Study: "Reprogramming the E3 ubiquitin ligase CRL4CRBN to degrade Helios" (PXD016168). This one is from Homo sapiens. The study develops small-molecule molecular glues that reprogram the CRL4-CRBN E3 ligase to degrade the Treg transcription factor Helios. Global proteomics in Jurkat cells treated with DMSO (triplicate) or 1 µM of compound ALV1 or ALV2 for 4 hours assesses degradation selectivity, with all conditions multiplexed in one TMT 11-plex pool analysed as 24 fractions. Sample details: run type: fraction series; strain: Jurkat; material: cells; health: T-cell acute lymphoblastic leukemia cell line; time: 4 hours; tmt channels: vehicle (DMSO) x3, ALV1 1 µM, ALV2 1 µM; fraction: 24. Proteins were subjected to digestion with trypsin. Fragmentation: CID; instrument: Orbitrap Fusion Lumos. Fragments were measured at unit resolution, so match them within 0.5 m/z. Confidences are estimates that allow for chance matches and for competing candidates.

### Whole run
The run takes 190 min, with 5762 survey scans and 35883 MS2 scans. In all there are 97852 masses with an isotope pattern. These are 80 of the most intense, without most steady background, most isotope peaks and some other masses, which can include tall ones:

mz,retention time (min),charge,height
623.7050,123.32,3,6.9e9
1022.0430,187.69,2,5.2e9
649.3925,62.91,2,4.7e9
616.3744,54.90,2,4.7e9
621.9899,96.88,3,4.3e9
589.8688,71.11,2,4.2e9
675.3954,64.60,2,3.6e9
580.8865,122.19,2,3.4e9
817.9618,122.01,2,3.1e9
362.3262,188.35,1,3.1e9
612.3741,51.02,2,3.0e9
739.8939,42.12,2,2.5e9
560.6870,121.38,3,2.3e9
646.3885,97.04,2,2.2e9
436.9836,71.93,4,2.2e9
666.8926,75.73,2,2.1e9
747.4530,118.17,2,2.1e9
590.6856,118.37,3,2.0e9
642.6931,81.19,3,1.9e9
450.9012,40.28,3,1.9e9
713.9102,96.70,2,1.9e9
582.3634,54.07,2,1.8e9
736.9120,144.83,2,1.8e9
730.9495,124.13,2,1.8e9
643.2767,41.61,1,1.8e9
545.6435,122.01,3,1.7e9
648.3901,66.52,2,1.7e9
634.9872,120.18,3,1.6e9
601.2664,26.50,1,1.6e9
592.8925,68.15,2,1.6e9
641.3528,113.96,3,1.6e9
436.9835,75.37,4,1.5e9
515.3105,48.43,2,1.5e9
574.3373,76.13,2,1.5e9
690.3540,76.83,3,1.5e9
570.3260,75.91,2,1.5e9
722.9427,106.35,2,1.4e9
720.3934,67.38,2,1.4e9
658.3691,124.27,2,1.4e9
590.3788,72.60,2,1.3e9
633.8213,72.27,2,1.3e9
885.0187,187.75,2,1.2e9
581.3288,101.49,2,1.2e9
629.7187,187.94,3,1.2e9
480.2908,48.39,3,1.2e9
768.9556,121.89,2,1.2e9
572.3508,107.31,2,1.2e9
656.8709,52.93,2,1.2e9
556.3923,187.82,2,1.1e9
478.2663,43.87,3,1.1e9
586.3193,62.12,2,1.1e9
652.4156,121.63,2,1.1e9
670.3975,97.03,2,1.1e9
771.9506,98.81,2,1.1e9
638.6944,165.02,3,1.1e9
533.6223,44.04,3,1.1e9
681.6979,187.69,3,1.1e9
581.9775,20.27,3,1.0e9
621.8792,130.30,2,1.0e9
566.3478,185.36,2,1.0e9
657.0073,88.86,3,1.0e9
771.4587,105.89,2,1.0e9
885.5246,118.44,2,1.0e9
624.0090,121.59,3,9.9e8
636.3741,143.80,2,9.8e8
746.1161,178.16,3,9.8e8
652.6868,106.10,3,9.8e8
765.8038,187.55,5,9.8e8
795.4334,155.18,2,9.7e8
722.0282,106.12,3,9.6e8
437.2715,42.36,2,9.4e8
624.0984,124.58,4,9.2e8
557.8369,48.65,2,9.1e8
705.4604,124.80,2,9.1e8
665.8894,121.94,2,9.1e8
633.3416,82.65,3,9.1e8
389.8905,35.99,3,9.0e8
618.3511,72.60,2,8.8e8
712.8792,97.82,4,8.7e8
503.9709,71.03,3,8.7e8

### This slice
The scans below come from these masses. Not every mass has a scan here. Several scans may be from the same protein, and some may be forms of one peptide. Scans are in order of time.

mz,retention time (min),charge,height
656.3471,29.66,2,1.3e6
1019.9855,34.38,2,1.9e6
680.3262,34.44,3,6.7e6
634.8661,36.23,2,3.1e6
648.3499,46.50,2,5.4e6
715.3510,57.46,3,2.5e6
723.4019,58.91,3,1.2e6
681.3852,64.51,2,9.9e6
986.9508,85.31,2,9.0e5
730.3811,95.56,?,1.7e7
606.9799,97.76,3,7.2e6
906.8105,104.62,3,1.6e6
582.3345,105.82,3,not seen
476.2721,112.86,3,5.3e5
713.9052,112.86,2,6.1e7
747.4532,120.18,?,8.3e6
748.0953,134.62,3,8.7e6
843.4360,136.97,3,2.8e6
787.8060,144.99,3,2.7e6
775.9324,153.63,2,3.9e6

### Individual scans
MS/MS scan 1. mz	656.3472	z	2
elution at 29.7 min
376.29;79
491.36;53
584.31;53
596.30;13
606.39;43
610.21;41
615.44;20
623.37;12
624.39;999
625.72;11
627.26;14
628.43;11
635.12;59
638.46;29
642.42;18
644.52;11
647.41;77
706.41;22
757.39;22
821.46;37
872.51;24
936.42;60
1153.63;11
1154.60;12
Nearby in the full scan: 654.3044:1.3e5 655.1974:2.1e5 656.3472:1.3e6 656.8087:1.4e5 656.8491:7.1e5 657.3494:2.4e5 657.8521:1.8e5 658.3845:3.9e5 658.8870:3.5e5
Proposed peptides:
  (+229.16)-TM(+15.99)LDDDK(+229.16), probability 0.99
From: Claspin (CLSPN, Q9HAW4)
Fragment ions: [(376.29, "y1"), (491.36, "y2"), (606.39, "y3"), (647.41, "parent-H2O^2"), (706.41, "b4"), (821.46, "b5"), (936.42, "b6")]

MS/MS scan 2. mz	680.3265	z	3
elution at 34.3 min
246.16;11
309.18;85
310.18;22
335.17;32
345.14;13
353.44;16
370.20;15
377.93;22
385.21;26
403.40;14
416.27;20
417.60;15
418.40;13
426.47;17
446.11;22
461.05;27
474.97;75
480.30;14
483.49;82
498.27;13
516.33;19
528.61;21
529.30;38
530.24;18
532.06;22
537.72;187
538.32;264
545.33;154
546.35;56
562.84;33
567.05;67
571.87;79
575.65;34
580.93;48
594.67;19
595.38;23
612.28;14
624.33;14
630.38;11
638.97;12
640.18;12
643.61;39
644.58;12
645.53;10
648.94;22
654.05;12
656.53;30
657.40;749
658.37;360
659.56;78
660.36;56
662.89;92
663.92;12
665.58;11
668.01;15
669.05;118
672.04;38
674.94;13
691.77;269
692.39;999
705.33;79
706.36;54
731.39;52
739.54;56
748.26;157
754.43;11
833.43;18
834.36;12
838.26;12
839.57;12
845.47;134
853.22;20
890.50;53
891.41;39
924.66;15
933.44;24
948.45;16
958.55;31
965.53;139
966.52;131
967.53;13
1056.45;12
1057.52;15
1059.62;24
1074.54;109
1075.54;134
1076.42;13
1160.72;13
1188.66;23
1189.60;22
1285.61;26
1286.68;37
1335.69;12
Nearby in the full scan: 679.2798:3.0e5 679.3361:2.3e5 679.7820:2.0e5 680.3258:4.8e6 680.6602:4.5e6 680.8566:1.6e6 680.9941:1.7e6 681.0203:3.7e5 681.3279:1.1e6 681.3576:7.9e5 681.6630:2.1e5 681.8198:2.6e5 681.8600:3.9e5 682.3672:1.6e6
Proposed peptides:
  (+229.16)-ESPNPPNPSGQC(+57.02)PIC(+57.02)R, probability 0.99
From: Large ribosomal subunit protein mL66 (MRPS18A, Q9NVS2)
Fragment ions: [(335.17, "y2"), (483.49, "b7^2"), (532.06, "b8^2"), (537.72, "y9^2"), (545.33, "y4"), (546.35, "y4 isotope"), (643.61, "y11^2"), (657.40, "b4"), (658.37, "b4 isotope"), (691.77, "y12^2"), (705.33, "y5"), (748.26, "b12^2"), (890.50, "y7"), (891.41, "y7 isotope"), (965.53, "b7"), (1074.54, "y9"), (1285.61, "y11")]

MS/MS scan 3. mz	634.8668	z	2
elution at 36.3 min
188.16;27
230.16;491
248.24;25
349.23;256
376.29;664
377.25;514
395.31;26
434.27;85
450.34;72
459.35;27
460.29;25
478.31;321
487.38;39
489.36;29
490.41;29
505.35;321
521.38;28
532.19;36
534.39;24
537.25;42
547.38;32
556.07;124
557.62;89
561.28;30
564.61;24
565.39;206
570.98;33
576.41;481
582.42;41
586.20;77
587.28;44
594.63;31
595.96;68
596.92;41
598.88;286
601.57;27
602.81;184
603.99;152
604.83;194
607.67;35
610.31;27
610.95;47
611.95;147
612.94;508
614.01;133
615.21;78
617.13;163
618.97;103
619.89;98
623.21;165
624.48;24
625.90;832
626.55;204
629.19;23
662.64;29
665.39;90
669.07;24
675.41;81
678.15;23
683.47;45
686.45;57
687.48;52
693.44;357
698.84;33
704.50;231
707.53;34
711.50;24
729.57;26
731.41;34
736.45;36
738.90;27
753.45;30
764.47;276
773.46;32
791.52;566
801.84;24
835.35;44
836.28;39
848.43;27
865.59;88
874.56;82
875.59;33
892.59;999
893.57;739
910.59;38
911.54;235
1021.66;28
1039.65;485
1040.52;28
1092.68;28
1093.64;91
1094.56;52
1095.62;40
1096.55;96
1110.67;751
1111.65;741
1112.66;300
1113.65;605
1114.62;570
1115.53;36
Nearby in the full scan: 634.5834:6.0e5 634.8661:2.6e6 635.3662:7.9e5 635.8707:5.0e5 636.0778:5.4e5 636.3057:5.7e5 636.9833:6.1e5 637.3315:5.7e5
Proposed peptides:
  (+229.16)-FTSQAEK(+229.16), probability 0.99
From: Claspin (CLSPN, Q9HAW4)
Fragment ions: [(349.23, "a1"), (376.29, "y1"), (450.34, "a2"), (478.31, "b2"), (487.38, "y2-H2O"), (505.35, "y2"), (547.38, "b3-H2O"), (565.39, "b3"), (576.41, "y3"), (625.90, "parent-H2O^2"), (665.39, "a4"), (675.41, "b4-H2O"), (686.45, "y4-H2O"), (693.44, "b4"), (704.50, "y4"), (736.45, "a5"), (764.47, "b5"), (773.46, "y5-H2O"), (791.52, "y5"), (874.56, "y6-H2O"), (892.59, "y6")]

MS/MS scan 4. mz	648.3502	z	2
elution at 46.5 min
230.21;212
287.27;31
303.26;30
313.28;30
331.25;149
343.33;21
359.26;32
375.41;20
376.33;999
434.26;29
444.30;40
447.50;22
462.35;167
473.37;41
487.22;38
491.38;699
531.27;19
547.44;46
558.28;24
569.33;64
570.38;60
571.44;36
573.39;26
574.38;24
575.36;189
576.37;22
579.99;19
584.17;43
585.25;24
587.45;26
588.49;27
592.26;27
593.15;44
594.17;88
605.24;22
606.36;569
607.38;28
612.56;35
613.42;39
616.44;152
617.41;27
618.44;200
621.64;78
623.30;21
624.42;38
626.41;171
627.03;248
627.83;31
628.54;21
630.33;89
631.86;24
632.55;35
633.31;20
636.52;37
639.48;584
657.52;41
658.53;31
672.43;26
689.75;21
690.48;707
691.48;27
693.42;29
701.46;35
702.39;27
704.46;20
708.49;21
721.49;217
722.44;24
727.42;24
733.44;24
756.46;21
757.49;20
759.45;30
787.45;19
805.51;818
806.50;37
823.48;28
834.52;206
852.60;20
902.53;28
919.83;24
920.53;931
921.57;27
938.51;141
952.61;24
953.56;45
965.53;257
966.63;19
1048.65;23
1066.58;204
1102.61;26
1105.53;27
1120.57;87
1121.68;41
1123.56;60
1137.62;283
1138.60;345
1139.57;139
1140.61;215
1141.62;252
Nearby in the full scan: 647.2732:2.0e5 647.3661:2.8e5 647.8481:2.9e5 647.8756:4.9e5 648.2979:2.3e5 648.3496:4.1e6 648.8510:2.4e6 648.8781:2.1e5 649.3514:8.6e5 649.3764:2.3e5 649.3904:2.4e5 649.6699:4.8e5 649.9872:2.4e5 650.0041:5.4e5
Against scan 1, this peptide measures about 15.99 Da lighter. Recurring here: that scan's y1, y2 and y3. Moved by the same mass: scan 1's b4 to 690.48, b5 to 805.51, b6 to 920.53.
Proposed peptides:
  (+229.16)-TMLDDDK(+229.16), probability 0.99
From: Claspin (CLSPN, Q9HAW4)
Fragment ions: [(303.26, "a1"), (331.25, "b1"), (376.33, "y1"), (434.26, "a2"), (444.30, "b2-H2O"), (462.35, "b2"), (473.37, "y2-H2O"), (491.38, "y2"), (547.44, "a3"), (575.36, "b3"), (576.37, "b3 isotope"), (588.49, "y3-H2O"), (606.36, "y3"), (607.38, "y3 isotope"), (639.48, "parent-H2O^2"), (672.43, "b4-H2O"), (690.48, "b4"), (691.48, "b4 isotope"), (721.49, "y4"), (722.44, "y4 isotope"), (787.45, "b5-H2O"), (805.51, "b5"), (806.50, "b5 isotope"), (834.52, "y5"), (902.53, "b6-H2O"), (920.53, "b6"), (921.57, "b6 isotope"), (965.53, "y6"), (966.63, "y6 isotope")]

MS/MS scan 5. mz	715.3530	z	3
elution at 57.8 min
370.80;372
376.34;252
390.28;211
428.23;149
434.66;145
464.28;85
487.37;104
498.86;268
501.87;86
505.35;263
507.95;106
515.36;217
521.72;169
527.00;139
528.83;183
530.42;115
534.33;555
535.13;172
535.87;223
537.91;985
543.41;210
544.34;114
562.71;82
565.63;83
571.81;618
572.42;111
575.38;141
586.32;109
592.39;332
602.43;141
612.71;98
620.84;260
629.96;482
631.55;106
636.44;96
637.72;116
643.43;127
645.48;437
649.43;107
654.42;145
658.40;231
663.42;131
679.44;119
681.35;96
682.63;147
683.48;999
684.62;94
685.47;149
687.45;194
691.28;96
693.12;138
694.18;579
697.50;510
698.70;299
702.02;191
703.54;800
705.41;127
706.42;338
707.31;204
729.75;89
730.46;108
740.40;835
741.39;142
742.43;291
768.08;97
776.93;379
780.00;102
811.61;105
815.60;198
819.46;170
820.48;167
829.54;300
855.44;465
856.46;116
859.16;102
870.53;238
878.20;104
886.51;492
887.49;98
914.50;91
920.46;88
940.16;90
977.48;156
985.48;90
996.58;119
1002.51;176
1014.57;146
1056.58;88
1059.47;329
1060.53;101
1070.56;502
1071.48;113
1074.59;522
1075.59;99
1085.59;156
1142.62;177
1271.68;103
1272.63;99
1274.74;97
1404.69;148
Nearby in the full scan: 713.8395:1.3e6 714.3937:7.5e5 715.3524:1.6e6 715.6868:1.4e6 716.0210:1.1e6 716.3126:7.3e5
Proposed peptides:
  (+229.16)-C(+57.02)PGPTSGPSPGTNLSGC(+57.02)IR, probability 0.99
From: Inositol 1,4,5-triphosphate receptor associated 2 (IRAG2, Q12912)
Fragment ions: [(390.28, "b1"), (487.37, "b2"), (505.35, "y4"), (535.87, "b9^2"), (537.91, "y10^2"), (575.38, "y5-NH3 or b10-H2O^2"), (592.39, "y5"), (629.96, "y12^2"), (658.40, "y13^2"), (663.42, "b12^2"), (687.45, "y6-H2O"), (702.02, "y14^2"), (705.41, "y6"), (742.43, "b5"), (776.93, "b14^2"), (819.46, "y7"), (829.54, "y17^2 or b6"), (878.20, "y18^2"), (886.51, "b7"), (887.49, "b7 isotope"), (920.46, "y8"), (977.48, "y9"), (985.48, "b18^2"), (1070.56, "b9"), (1071.48, "b9 isotope"), (1074.59, "y10"), (1075.59, "y10 isotope")]

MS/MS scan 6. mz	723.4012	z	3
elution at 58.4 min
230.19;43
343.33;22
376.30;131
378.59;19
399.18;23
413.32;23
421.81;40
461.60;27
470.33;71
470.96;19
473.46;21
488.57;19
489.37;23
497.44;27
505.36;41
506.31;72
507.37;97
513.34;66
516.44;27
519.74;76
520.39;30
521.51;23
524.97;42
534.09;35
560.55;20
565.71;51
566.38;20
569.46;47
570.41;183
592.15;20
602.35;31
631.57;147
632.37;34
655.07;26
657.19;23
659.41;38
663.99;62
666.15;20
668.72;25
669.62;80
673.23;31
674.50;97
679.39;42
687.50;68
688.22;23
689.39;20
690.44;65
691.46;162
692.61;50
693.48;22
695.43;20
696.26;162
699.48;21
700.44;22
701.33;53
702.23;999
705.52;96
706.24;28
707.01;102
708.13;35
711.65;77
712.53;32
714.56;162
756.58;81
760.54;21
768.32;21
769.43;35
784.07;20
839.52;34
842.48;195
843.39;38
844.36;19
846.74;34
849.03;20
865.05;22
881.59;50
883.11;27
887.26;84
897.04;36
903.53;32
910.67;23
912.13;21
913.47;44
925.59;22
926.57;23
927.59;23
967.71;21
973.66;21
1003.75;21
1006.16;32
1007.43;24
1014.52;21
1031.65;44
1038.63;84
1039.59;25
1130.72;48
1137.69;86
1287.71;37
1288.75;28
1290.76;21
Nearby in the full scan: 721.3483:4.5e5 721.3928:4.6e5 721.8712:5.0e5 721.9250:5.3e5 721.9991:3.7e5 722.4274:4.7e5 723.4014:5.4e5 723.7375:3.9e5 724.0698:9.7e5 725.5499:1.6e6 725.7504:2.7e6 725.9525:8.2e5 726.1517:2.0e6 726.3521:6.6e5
Proposed peptides:
  (+229.16)-ISSNPNPVVQM(+15.99)SVGHK(+229.16), probability 0.99
From: Extended synaptotagmin-2 (ESYT2, A0FGR8)
Fragment ions: [(343.33, "b1"), (376.30, "y1"), (489.37, "a3"), (507.37, "y12-H2O^3 or y7-H2O^2"), (513.34, "y2"), (570.41, "y3"), (631.57, "b4"), (632.37, "b4 isotope"), (663.99, "y10^2"), (707.01, "b11^2"), (756.58, "y5"), (769.43, "y12^2"), (842.48, "b6"), (843.39, "b6 isotope"), (897.04, "b15^2"), (903.53, "y6"), (913.47, "y15^2"), (1014.52, "y7-NH3"), (1031.65, "y7"), (1038.63, "b8"), (1039.59, "b8 isotope"), (1130.72, "y8"), (1137.69, "b9")]

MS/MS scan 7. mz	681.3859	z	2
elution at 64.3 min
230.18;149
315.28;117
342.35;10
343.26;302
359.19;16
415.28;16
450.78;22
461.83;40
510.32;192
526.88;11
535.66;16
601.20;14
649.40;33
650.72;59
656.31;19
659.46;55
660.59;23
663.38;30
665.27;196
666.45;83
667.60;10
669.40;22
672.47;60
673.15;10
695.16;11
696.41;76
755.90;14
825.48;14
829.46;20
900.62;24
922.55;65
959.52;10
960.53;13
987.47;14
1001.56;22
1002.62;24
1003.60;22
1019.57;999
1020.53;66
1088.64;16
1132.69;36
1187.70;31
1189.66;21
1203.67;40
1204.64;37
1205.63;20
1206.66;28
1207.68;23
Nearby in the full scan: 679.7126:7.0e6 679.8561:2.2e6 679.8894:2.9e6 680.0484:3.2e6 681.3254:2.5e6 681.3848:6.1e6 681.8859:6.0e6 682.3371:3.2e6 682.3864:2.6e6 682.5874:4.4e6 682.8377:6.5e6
Proposed peptides:
  (+229.16)-LPPEYASTVR, probability 0.99
From: Transcription initiation factor TFIID subunit 7 (TAF7, Q15545)
Fragment ions: [(315.28, "a1"), (343.26, "b1"), (461.83, "y8^2"), (510.32, "y9^2"), (649.40, "b4-NH3"), (666.45, "b4"), (667.60, "b4 isotope"), (672.47, "parent-H2O^2"), (696.41, "y6"), (829.46, "b5"), (900.62, "b6"), (922.55, "y8"), (1001.56, "y9-H2O"), (1002.62, "y9-NH3"), (1019.57, "y9"), (1020.53, "y9 isotope"), (1088.64, "b8"), (1187.70, "b9")]

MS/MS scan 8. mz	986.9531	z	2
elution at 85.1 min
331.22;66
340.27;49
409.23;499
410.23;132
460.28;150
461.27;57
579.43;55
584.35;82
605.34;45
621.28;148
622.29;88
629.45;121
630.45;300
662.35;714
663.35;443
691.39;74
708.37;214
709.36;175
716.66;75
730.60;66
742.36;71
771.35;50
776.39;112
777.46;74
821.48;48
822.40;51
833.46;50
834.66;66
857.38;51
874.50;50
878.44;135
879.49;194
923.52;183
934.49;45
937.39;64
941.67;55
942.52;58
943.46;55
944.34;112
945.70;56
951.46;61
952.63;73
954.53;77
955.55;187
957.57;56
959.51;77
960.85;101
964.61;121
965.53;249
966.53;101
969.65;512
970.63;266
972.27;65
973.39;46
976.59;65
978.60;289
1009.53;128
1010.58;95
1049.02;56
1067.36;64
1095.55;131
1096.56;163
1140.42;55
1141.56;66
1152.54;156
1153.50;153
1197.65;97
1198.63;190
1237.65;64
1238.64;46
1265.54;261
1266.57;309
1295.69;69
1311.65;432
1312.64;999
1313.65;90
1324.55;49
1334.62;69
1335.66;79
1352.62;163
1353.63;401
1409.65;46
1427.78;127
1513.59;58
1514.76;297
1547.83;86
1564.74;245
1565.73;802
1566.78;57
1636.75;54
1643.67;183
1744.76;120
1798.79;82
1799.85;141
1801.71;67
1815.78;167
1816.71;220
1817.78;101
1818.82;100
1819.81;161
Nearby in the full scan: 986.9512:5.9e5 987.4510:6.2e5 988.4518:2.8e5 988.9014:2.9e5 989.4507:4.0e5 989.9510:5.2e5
Proposed peptides:
  (+229.16)-TESDNGMMGLSPDAYR, probability 0.99
From: SCL-interrupting locus protein (STIL, Q15468)
Fragment ions: [(331.22, "b1"), (409.23, "y3"), (410.23, "y3 isotope"), (460.28, "b2"), (461.27, "b2 isotope"), (621.28, "y5"), (662.35, "b4"), (691.39, "y6-NH3"), (708.37, "y6"), (776.39, "b5"), (821.48, "y7"), (833.46, "b6"), (878.44, "y8"), (964.61, "b7"), (1009.53, "y9"), (1010.58, "y9 isotope"), (1095.55, "b8"), (1140.42, "y10"), (1152.54, "b9"), (1197.65, "y11"), (1237.65, "a10"), (1265.54, "b10"), (1311.65, "y12"), (1324.55, "a11"), (1334.62, "b11-H2O"), (1335.66, "b11-NH3"), (1352.62, "b11"), (1409.65, "y13-NH3"), (1513.59, "y14"), (1564.74, "b13"), (1798.79, "b15")]

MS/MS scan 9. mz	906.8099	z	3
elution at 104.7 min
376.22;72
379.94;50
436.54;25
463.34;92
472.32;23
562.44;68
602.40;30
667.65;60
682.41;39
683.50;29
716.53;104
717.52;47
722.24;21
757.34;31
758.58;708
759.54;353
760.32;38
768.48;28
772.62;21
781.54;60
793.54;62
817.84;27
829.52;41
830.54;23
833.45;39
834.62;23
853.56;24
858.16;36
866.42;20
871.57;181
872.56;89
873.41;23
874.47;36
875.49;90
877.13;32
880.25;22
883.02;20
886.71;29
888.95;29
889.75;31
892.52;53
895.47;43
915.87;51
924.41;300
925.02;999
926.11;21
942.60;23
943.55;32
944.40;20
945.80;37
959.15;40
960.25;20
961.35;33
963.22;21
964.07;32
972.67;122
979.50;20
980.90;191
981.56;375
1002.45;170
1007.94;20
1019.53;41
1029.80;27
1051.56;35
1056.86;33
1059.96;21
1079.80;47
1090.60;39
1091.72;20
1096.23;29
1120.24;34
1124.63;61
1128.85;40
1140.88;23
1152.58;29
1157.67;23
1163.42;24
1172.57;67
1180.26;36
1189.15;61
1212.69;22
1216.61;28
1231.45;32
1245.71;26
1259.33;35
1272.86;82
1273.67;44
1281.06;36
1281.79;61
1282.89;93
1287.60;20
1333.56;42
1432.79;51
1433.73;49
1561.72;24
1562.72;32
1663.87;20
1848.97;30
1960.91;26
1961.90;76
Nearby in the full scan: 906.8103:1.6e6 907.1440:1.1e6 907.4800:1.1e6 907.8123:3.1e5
Proposed peptides:
  (+229.16)-GSEQTTGAENEVETNALPVVSK(+229.16), probability 0.99
From: Claspin (CLSPN, Q9HAW4)
Fragment ions: [(376.22, "y1"), (463.34, "y2"), (562.44, "y3"), (716.53, "b12^2"), (758.58, "y5"), (759.54, "y5 isotope"), (781.54, "b13^2"), (833.45, "b6"), (834.62, "b6 isotope"), (853.56, "y6-H2O"), (871.57, "y6"), (872.56, "y6 isotope"), (888.95, "b15^2"), (924.41, "b16^2"), (942.60, "y7"), (980.90, "b17^2"), (1090.60, "b9"), (1091.72, "b9 isotope"), (1157.67, "y9"), (1216.61, "y21^2"), (1333.56, "b11"), (1432.79, "b12"), (1433.73, "b12 isotope"), (1561.72, "b13"), (1960.91, "b17")]

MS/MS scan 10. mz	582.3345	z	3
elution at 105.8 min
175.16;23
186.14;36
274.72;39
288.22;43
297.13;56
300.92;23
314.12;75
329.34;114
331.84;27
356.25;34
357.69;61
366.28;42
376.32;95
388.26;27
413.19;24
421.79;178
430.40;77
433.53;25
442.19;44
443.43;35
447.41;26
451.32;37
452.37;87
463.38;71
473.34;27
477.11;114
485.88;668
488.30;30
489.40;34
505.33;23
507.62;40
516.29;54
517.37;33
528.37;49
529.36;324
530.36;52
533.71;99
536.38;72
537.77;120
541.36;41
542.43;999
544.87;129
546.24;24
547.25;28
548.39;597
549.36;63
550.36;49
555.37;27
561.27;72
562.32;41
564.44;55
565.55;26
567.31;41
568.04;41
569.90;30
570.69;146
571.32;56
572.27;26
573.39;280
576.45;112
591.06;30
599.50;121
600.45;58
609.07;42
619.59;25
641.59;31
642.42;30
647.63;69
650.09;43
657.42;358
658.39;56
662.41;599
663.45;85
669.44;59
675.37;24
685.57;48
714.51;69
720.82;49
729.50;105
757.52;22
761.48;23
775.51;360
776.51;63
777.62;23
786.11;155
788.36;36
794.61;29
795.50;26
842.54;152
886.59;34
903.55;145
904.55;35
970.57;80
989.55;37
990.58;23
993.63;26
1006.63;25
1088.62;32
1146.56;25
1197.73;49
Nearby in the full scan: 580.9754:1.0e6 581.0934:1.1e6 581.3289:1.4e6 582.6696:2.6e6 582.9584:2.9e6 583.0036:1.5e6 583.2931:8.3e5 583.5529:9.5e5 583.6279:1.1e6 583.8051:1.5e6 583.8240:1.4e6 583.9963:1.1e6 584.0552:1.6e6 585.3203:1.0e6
Proposed peptides:
  (+229.16)-SLVQGQQLNPYLR, probability 0.99
From: Ubiquitin-protein ligase E3A (UBE3A, Q05086)
Fragment ions: [(175.16, "y1"), (288.22, "y2"), (329.34, "b4^2"), (388.26, "y6^2"), (421.79, "b6^2"), (430.40, "b2"), (451.32, "y3"), (452.37, "y7^2"), (477.11, "b7-H2O^2"), (485.88, "b7^2"), (516.29, "y8^2"), (529.36, "b3"), (542.43, "b8^2"), (544.87, "y9^2"), (548.39, "y4"), (549.36, "y4 isotope"), (576.45, "parent-H2O^3"), (599.50, "b9^2"), (657.42, "b4"), (662.41, "y5"), (663.45, "y5 isotope"), (714.51, "b5"), (729.50, "b11^2"), (775.51, "y6"), (776.51, "y6 isotope"), (786.11, "b12^2"), (842.54, "b6"), (903.55, "y7"), (904.55, "y7 isotope"), (970.57, "b7"), (1088.62, "y9"), (1197.73, "b9")]

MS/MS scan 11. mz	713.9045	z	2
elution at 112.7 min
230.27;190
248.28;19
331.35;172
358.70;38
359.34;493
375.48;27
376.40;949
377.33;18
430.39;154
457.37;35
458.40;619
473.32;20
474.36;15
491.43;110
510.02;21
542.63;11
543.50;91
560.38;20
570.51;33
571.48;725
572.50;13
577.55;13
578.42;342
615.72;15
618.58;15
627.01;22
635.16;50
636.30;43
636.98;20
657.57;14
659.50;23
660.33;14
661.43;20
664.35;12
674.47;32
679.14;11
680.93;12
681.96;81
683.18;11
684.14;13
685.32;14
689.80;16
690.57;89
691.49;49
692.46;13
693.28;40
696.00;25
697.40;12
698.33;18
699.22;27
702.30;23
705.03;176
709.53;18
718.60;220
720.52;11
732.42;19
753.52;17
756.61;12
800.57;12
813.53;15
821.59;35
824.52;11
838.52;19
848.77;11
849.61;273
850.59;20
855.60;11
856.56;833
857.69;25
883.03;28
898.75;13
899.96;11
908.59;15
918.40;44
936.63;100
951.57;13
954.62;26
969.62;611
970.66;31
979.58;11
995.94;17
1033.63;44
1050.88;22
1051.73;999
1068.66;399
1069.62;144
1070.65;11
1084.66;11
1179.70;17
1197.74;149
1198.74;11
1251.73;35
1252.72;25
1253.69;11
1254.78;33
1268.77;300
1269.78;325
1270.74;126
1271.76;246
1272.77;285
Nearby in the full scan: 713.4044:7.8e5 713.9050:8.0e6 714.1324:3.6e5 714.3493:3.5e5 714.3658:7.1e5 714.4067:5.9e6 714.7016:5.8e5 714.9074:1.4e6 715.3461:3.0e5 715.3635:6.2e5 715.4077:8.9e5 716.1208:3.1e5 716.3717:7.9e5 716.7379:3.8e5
Proposed peptides:
  (+229.16)-EVIFMSDK(+229.16), probability 0.99
From: Deoxycytidylate deaminase (DCTD, P32321)
Fragment ions: [(331.35, "a1"), (359.34, "b1"), (376.40, "y1"), (377.33, "y1 isotope"), (430.39, "a2"), (458.40, "b2"), (473.32, "y2-H2O"), (491.43, "y2"), (543.50, "a3"), (560.38, "y3-H2O"), (571.48, "b3"), (572.50, "b3 isotope"), (578.42, "y3"), (690.57, "a4"), (705.03, "parent-H2O^2"), (718.60, "b4"), (821.59, "a5"), (849.61, "b5"), (850.59, "b5 isotope"), (856.56, "y5"), (857.69, "y5 isotope"), (936.63, "b6"), (969.62, "y6"), (970.66, "y6 isotope"), (1033.63, "b7-H2O"), (1051.73, "b7"), (1068.66, "y7"), (1069.62, "y7 isotope")]

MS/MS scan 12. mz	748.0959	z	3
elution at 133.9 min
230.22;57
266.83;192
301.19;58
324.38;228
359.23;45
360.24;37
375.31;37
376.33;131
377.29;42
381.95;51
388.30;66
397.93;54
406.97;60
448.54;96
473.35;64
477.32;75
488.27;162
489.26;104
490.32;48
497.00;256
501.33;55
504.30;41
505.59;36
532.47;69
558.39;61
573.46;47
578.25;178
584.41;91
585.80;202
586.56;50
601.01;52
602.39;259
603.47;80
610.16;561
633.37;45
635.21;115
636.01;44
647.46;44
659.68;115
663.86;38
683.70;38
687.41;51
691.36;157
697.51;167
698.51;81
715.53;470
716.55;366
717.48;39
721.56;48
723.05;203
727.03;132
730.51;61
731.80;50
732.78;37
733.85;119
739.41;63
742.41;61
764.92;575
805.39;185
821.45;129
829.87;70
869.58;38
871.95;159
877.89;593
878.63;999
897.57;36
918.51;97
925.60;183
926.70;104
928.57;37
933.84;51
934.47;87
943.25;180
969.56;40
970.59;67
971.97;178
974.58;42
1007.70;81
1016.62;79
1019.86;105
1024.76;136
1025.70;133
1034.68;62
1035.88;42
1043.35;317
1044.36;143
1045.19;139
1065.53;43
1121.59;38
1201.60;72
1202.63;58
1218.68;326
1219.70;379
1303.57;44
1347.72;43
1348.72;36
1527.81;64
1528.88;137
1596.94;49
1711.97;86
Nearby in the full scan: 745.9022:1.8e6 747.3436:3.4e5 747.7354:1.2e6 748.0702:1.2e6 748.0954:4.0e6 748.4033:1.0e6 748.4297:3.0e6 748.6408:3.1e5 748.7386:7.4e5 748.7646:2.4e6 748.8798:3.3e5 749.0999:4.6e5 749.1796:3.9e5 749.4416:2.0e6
Proposed peptides:
  (+229.16)-ASLTIPLVPETEDDRK(+229.16), probability 0.99
From: Probable splicing factor YJU2B (YJU2B, P13994)
Fragment ions: [(266.83, "y2^2"), (301.19, "b1"), (324.38, "y3^2"), (359.23, "y1-NH3"), (376.33, "y1"), (377.29, "y1 isotope"), (381.95, "y4^2"), (388.30, "b2"), (473.35, "a3"), (497.00, "y6^2"), (501.33, "b3"), (532.47, "y2"), (584.41, "b4-H2O"), (602.39, "b4"), (603.47, "b4 isotope"), (610.16, "y8^2"), (647.46, "y3"), (659.68, "y9^2"), (697.51, "b5-H2O"), (698.51, "b5-H2O isotope"), (715.53, "b5"), (821.45, "y12^2"), (871.95, "y13^2"), (925.60, "b7"), (926.70, "b7 isotope"), (934.47, "b15^2"), (971.97, "y15^2"), (974.58, "y6-H2O"), (1024.76, "b8"), (1121.59, "y7"), (1218.68, "y8"), (1527.81, "y11")]

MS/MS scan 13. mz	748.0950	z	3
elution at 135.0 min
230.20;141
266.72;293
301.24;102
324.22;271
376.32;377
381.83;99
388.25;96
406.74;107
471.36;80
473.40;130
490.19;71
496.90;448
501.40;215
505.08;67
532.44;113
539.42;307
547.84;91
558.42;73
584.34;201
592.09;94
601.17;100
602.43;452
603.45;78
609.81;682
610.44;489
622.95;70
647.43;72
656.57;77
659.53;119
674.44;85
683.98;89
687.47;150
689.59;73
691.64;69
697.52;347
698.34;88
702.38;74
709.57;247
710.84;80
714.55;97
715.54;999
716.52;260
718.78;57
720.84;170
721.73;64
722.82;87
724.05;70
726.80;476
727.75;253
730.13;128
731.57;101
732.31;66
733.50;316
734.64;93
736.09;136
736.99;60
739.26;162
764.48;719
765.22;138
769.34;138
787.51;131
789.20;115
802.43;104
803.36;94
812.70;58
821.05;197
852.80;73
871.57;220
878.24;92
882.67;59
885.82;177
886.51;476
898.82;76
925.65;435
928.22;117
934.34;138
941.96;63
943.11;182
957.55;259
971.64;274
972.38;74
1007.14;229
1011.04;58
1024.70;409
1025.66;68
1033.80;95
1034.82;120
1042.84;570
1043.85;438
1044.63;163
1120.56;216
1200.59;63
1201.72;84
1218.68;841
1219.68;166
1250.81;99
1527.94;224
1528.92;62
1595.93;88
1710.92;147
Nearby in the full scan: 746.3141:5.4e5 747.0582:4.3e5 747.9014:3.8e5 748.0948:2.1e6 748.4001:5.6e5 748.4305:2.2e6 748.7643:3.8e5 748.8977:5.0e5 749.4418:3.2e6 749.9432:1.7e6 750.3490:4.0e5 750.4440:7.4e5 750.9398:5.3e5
The same precursor as scan 12. Shared peaks include that scan's y6^2, y8, y8^2, y9^2, y11, y12^2, y13^2 and y15^2.
Proposed peptides:
  (+229.16)-ASLTIPLVPETEDDRK(+229.16), probability 0.99
From: Probable splicing factor YJU2B (YJU2B, P13994)
Fragment ions: [(266.72, "y2^2"), (301.24, "b1"), (324.22, "y3^2"), (376.32, "y1"), (381.83, "y4^2"), (388.25, "b2"), (473.40, "a3"), (496.90, "y6^2"), (501.40, "b3"), (532.44, "y2"), (547.84, "y12^3"), (584.34, "b4-H2O"), (602.43, "b4"), (603.45, "b4 isotope"), (609.81, "y8^2"), (647.43, "y3"), (659.53, "y9^2"), (687.47, "a5"), (697.52, "b5-H2O"), (698.34, "b5-H2O isotope"), (715.54, "b5"), (716.52, "b5 isotope"), (764.48, "y11^2"), (821.05, "y12^2"), (871.57, "y13^2"), (925.65, "b7"), (928.22, "y14^2"), (934.34, "b15^2"), (971.64, "y15^2"), (1024.70, "b8"), (1025.66, "b8 isotope"), (1200.59, "y8-H2O"), (1218.68, "y8"), (1219.68, "y8 isotope"), (1250.81, "b10"), (1527.94, "y11"), (1528.92, "y11 isotope"), (1595.93, "b13"), (1710.92, "b14")]

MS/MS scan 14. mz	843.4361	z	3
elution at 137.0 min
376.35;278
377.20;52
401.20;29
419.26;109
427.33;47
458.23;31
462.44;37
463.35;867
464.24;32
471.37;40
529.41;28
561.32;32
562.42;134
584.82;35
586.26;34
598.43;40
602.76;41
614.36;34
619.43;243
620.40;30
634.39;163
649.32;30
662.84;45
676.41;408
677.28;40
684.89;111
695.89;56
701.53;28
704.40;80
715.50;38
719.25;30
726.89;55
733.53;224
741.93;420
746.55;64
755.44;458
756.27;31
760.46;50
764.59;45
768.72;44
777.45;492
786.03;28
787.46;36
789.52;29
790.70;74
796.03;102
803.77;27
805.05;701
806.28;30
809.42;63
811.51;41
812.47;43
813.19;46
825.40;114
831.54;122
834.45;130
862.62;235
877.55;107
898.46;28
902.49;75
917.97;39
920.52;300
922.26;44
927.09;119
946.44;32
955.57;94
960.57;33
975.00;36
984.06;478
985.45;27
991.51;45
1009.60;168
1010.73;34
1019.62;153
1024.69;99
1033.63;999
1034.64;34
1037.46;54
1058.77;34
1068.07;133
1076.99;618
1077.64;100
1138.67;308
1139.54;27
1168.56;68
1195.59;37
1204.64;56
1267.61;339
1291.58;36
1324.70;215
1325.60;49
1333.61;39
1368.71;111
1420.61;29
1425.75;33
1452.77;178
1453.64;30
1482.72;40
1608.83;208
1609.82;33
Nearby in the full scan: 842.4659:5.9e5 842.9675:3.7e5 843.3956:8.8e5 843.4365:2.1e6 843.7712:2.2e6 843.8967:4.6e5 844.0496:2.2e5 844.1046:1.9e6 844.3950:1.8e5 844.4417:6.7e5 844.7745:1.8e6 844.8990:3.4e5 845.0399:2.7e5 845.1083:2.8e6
Proposed peptides:
  (+229.16)-QLYVEFEGEQGVDEGGVSK(+229.16), probability 0.99
From: Ubiquitin-protein ligase E3A (UBE3A, Q05086)
Fragment ions: [(376.35, "y1"), (377.20, "y1 isotope"), (463.35, "y2"), (464.24, "y2 isotope"), (471.37, "b2"), (562.42, "y3"), (619.43, "y4"), (620.40, "y4 isotope"), (634.39, "b3"), (662.84, "b9^2"), (676.41, "y5"), (677.28, "y5 isotope"), (695.89, "y12^2"), (715.50, "b4-H2O"), (726.89, "b10^2"), (733.53, "b4"), (755.44, "b11^2"), (760.46, "y13^2"), (787.46, "y6-H2O"), (796.03, "b12-H2O^2"), (805.05, "b12^2"), (825.40, "y14-NH3^2 or y14-H2O^2"), (862.62, "b5 or b13^2"), (898.46, "y15^2"), (902.49, "y7-H2O"), (920.52, "y7"), (927.09, "b14^2"), (955.57, "b15^2"), (984.06, "b16^2"), (1009.60, "b6"), (1010.73, "b6 isotope"), (1019.62, "y8"), (1024.69, "b17-H2O^2"), (1033.63, "b17^2"), (1068.07, "b18-H2O^2"), (1076.99, "b18^2"), (1138.67, "b7"), (1139.54, "b7 isotope"), (1195.59, "b8"), (1204.64, "y10"), (1324.70, "b9"), (1325.60, "b9 isotope"), (1452.77, "b10"), (1453.64, "b10 isotope"), (1608.83, "b12"), (1609.82, "b12 isotope")]

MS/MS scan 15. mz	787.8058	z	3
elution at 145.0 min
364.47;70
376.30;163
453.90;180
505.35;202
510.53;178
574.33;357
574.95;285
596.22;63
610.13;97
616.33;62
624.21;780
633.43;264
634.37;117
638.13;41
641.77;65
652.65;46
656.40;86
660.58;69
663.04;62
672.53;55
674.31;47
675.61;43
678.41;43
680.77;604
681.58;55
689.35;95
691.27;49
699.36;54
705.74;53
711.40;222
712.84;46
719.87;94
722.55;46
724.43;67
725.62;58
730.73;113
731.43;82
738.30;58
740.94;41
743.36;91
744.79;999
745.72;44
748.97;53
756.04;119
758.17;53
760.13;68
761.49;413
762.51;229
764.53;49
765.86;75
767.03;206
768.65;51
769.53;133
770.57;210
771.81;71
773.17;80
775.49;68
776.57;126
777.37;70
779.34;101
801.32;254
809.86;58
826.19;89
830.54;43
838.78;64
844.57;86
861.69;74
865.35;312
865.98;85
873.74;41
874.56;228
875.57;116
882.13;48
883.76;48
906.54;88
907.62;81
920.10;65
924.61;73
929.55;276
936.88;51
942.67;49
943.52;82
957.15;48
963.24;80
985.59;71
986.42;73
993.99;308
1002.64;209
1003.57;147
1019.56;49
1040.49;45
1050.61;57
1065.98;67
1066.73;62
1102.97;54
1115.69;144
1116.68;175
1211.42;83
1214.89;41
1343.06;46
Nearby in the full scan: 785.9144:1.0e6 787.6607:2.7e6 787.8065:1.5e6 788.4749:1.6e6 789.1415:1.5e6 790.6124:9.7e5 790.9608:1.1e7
Proposed peptides:
  (+229.16)-AQQVLHLQVLQLQQEK(+229.16), probability 0.99
From: Leucine zipper putative tumor suppressor 1 (LZTS1, Q9Y250)
Fragment ions: [(376.30, "y1"), (453.90, "b6^2"), (505.35, "y2"), (510.53, "b7^2"), (574.33, "b8^2"), (624.21, "b9^2"), (633.43, "y3"), (634.37, "y3 isotope"), (656.40, "b4"), (680.77, "b10^2"), (743.36, "y4-H2O"), (744.79, "b11^2"), (761.49, "y4"), (762.51, "y4 isotope"), (769.53, "b5"), (801.32, "b12^2"), (844.57, "y12-H2O^2"), (865.35, "b13^2"), (874.56, "y5"), (875.57, "y5 isotope"), (906.54, "b6"), (993.99, "b15^2"), (1002.64, "y6"), (1003.57, "y6 isotope"), (1019.56, "b7"), (1115.69, "y7"), (1214.89, "y8")]

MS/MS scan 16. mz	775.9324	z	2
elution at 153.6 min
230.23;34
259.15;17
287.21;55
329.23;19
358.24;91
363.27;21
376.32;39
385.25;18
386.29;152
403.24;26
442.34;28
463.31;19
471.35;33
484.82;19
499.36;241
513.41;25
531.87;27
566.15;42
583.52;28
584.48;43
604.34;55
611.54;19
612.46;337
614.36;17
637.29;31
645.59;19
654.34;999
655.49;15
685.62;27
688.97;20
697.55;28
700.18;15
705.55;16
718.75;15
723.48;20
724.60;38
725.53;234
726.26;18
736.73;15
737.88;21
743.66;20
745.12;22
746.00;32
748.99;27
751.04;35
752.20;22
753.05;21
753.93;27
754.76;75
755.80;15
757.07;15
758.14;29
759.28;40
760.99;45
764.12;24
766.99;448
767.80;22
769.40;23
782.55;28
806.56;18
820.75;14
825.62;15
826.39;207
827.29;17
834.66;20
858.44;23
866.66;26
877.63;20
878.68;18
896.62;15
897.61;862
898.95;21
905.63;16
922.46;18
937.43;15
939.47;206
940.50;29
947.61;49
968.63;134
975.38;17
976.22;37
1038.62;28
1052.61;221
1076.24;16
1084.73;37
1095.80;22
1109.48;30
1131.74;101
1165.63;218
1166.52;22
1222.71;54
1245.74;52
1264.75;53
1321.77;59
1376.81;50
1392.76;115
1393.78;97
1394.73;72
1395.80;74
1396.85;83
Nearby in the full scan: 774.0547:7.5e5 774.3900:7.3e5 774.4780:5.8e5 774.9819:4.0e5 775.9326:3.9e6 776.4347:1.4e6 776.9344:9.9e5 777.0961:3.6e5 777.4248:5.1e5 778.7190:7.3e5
Proposed peptides:
  (+229.16)-GVLLLGDAYNMR, probability 0.99
From: Squalene monooxygenase (SQLE, Q14534)
Fragment ions: [(287.21, "b1"), (358.24, "a2"), (386.29, "b2"), (403.24, "y3-NH3"), (471.35, "a3"), (499.36, "b3"), (584.48, "a4"), (612.46, "b4"), (637.29, "y5-NH3"), (654.34, "y5"), (655.49, "y5 isotope"), (697.55, "a5"), (725.53, "b5"), (766.99, "parent-H2O^2"), (769.40, "y6"), (782.55, "b6"), (826.39, "y7"), (827.29, "y7 isotope"), (897.61, "b7"), (939.47, "y8"), (940.50, "y8 isotope"), (968.63, "b8"), (1052.61, "y9"), (1131.74, "b9"), (1165.63, "y10"), (1166.52, "y10 isotope"), (1245.74, "b10"), (1264.75, "y11"), (1376.81, "b11")]

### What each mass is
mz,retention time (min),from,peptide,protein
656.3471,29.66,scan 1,(+229.16)-TM(+15.99)LDDDK(+229.16),CLSPN
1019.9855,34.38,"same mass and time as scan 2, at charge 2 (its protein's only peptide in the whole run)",(+229.16)-ESPNPPNPSGQC(+57.02)PIC(+57.02)R,MRPS18A (rests on one peptide)
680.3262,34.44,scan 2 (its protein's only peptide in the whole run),(+229.16)-ESPNPPNPSGQC(+57.02)PIC(+57.02)R,MRPS18A (rests on one peptide)
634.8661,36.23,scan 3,(+229.16)-FTSQAEK(+229.16),CLSPN
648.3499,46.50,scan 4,(+229.16)-TMLDDDK(+229.16),CLSPN
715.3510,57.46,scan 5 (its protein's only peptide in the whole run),(+229.16)-C(+57.02)PGPTSGPSPGTNLSGC(+57.02)IR,IRAG2 (rests on one peptide)
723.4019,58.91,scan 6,(+229.16)-ISSNPNPVVQM(+15.99)SVGHK(+229.16),ESYT2
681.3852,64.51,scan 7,(+229.16)-LPPEYASTVR,TAF7
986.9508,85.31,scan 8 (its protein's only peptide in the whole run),(+229.16)-TESDNGMMGLSPDAYR,STIL (rests on one peptide)
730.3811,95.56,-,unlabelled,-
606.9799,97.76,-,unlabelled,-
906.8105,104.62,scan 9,(+229.16)-GSEQTTGAENEVETNALPVVSK(+229.16),CLSPN
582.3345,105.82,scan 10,(+229.16)-SLVQGQQLNPYLR,UBE3A
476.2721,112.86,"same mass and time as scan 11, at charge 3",(+229.16)-EVIFMSDK(+229.16),DCTD
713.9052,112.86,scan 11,(+229.16)-EVIFMSDK(+229.16),DCTD
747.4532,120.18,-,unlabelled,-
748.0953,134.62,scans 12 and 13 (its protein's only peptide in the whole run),(+229.16)-ASLTIPLVPETEDDRK(+229.16),YJU2B (rests on one peptide)
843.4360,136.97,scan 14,(+229.16)-QLYVEFEGEQGVDEGGVSK(+229.16),UBE3A
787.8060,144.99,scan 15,(+229.16)-AQQVLHLQVLQLQQEK(+229.16),LZTS1
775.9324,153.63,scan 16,(+229.16)-GVLLLGDAYNMR,SQLE

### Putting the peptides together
- Scans 1, 3, 4 and 9: 3 peptides of Claspin (CLSPN, Q9HAW4). These scans cover residues 364-385, 919-925 and 1105-1111 of its 1339 residues.
- Scans 10 and 14: 2 peptides of Ubiquitin-protein ligase E3A (UBE3A, Q05086). These scans cover residues 512-524 and 554-572 of its 875 residues.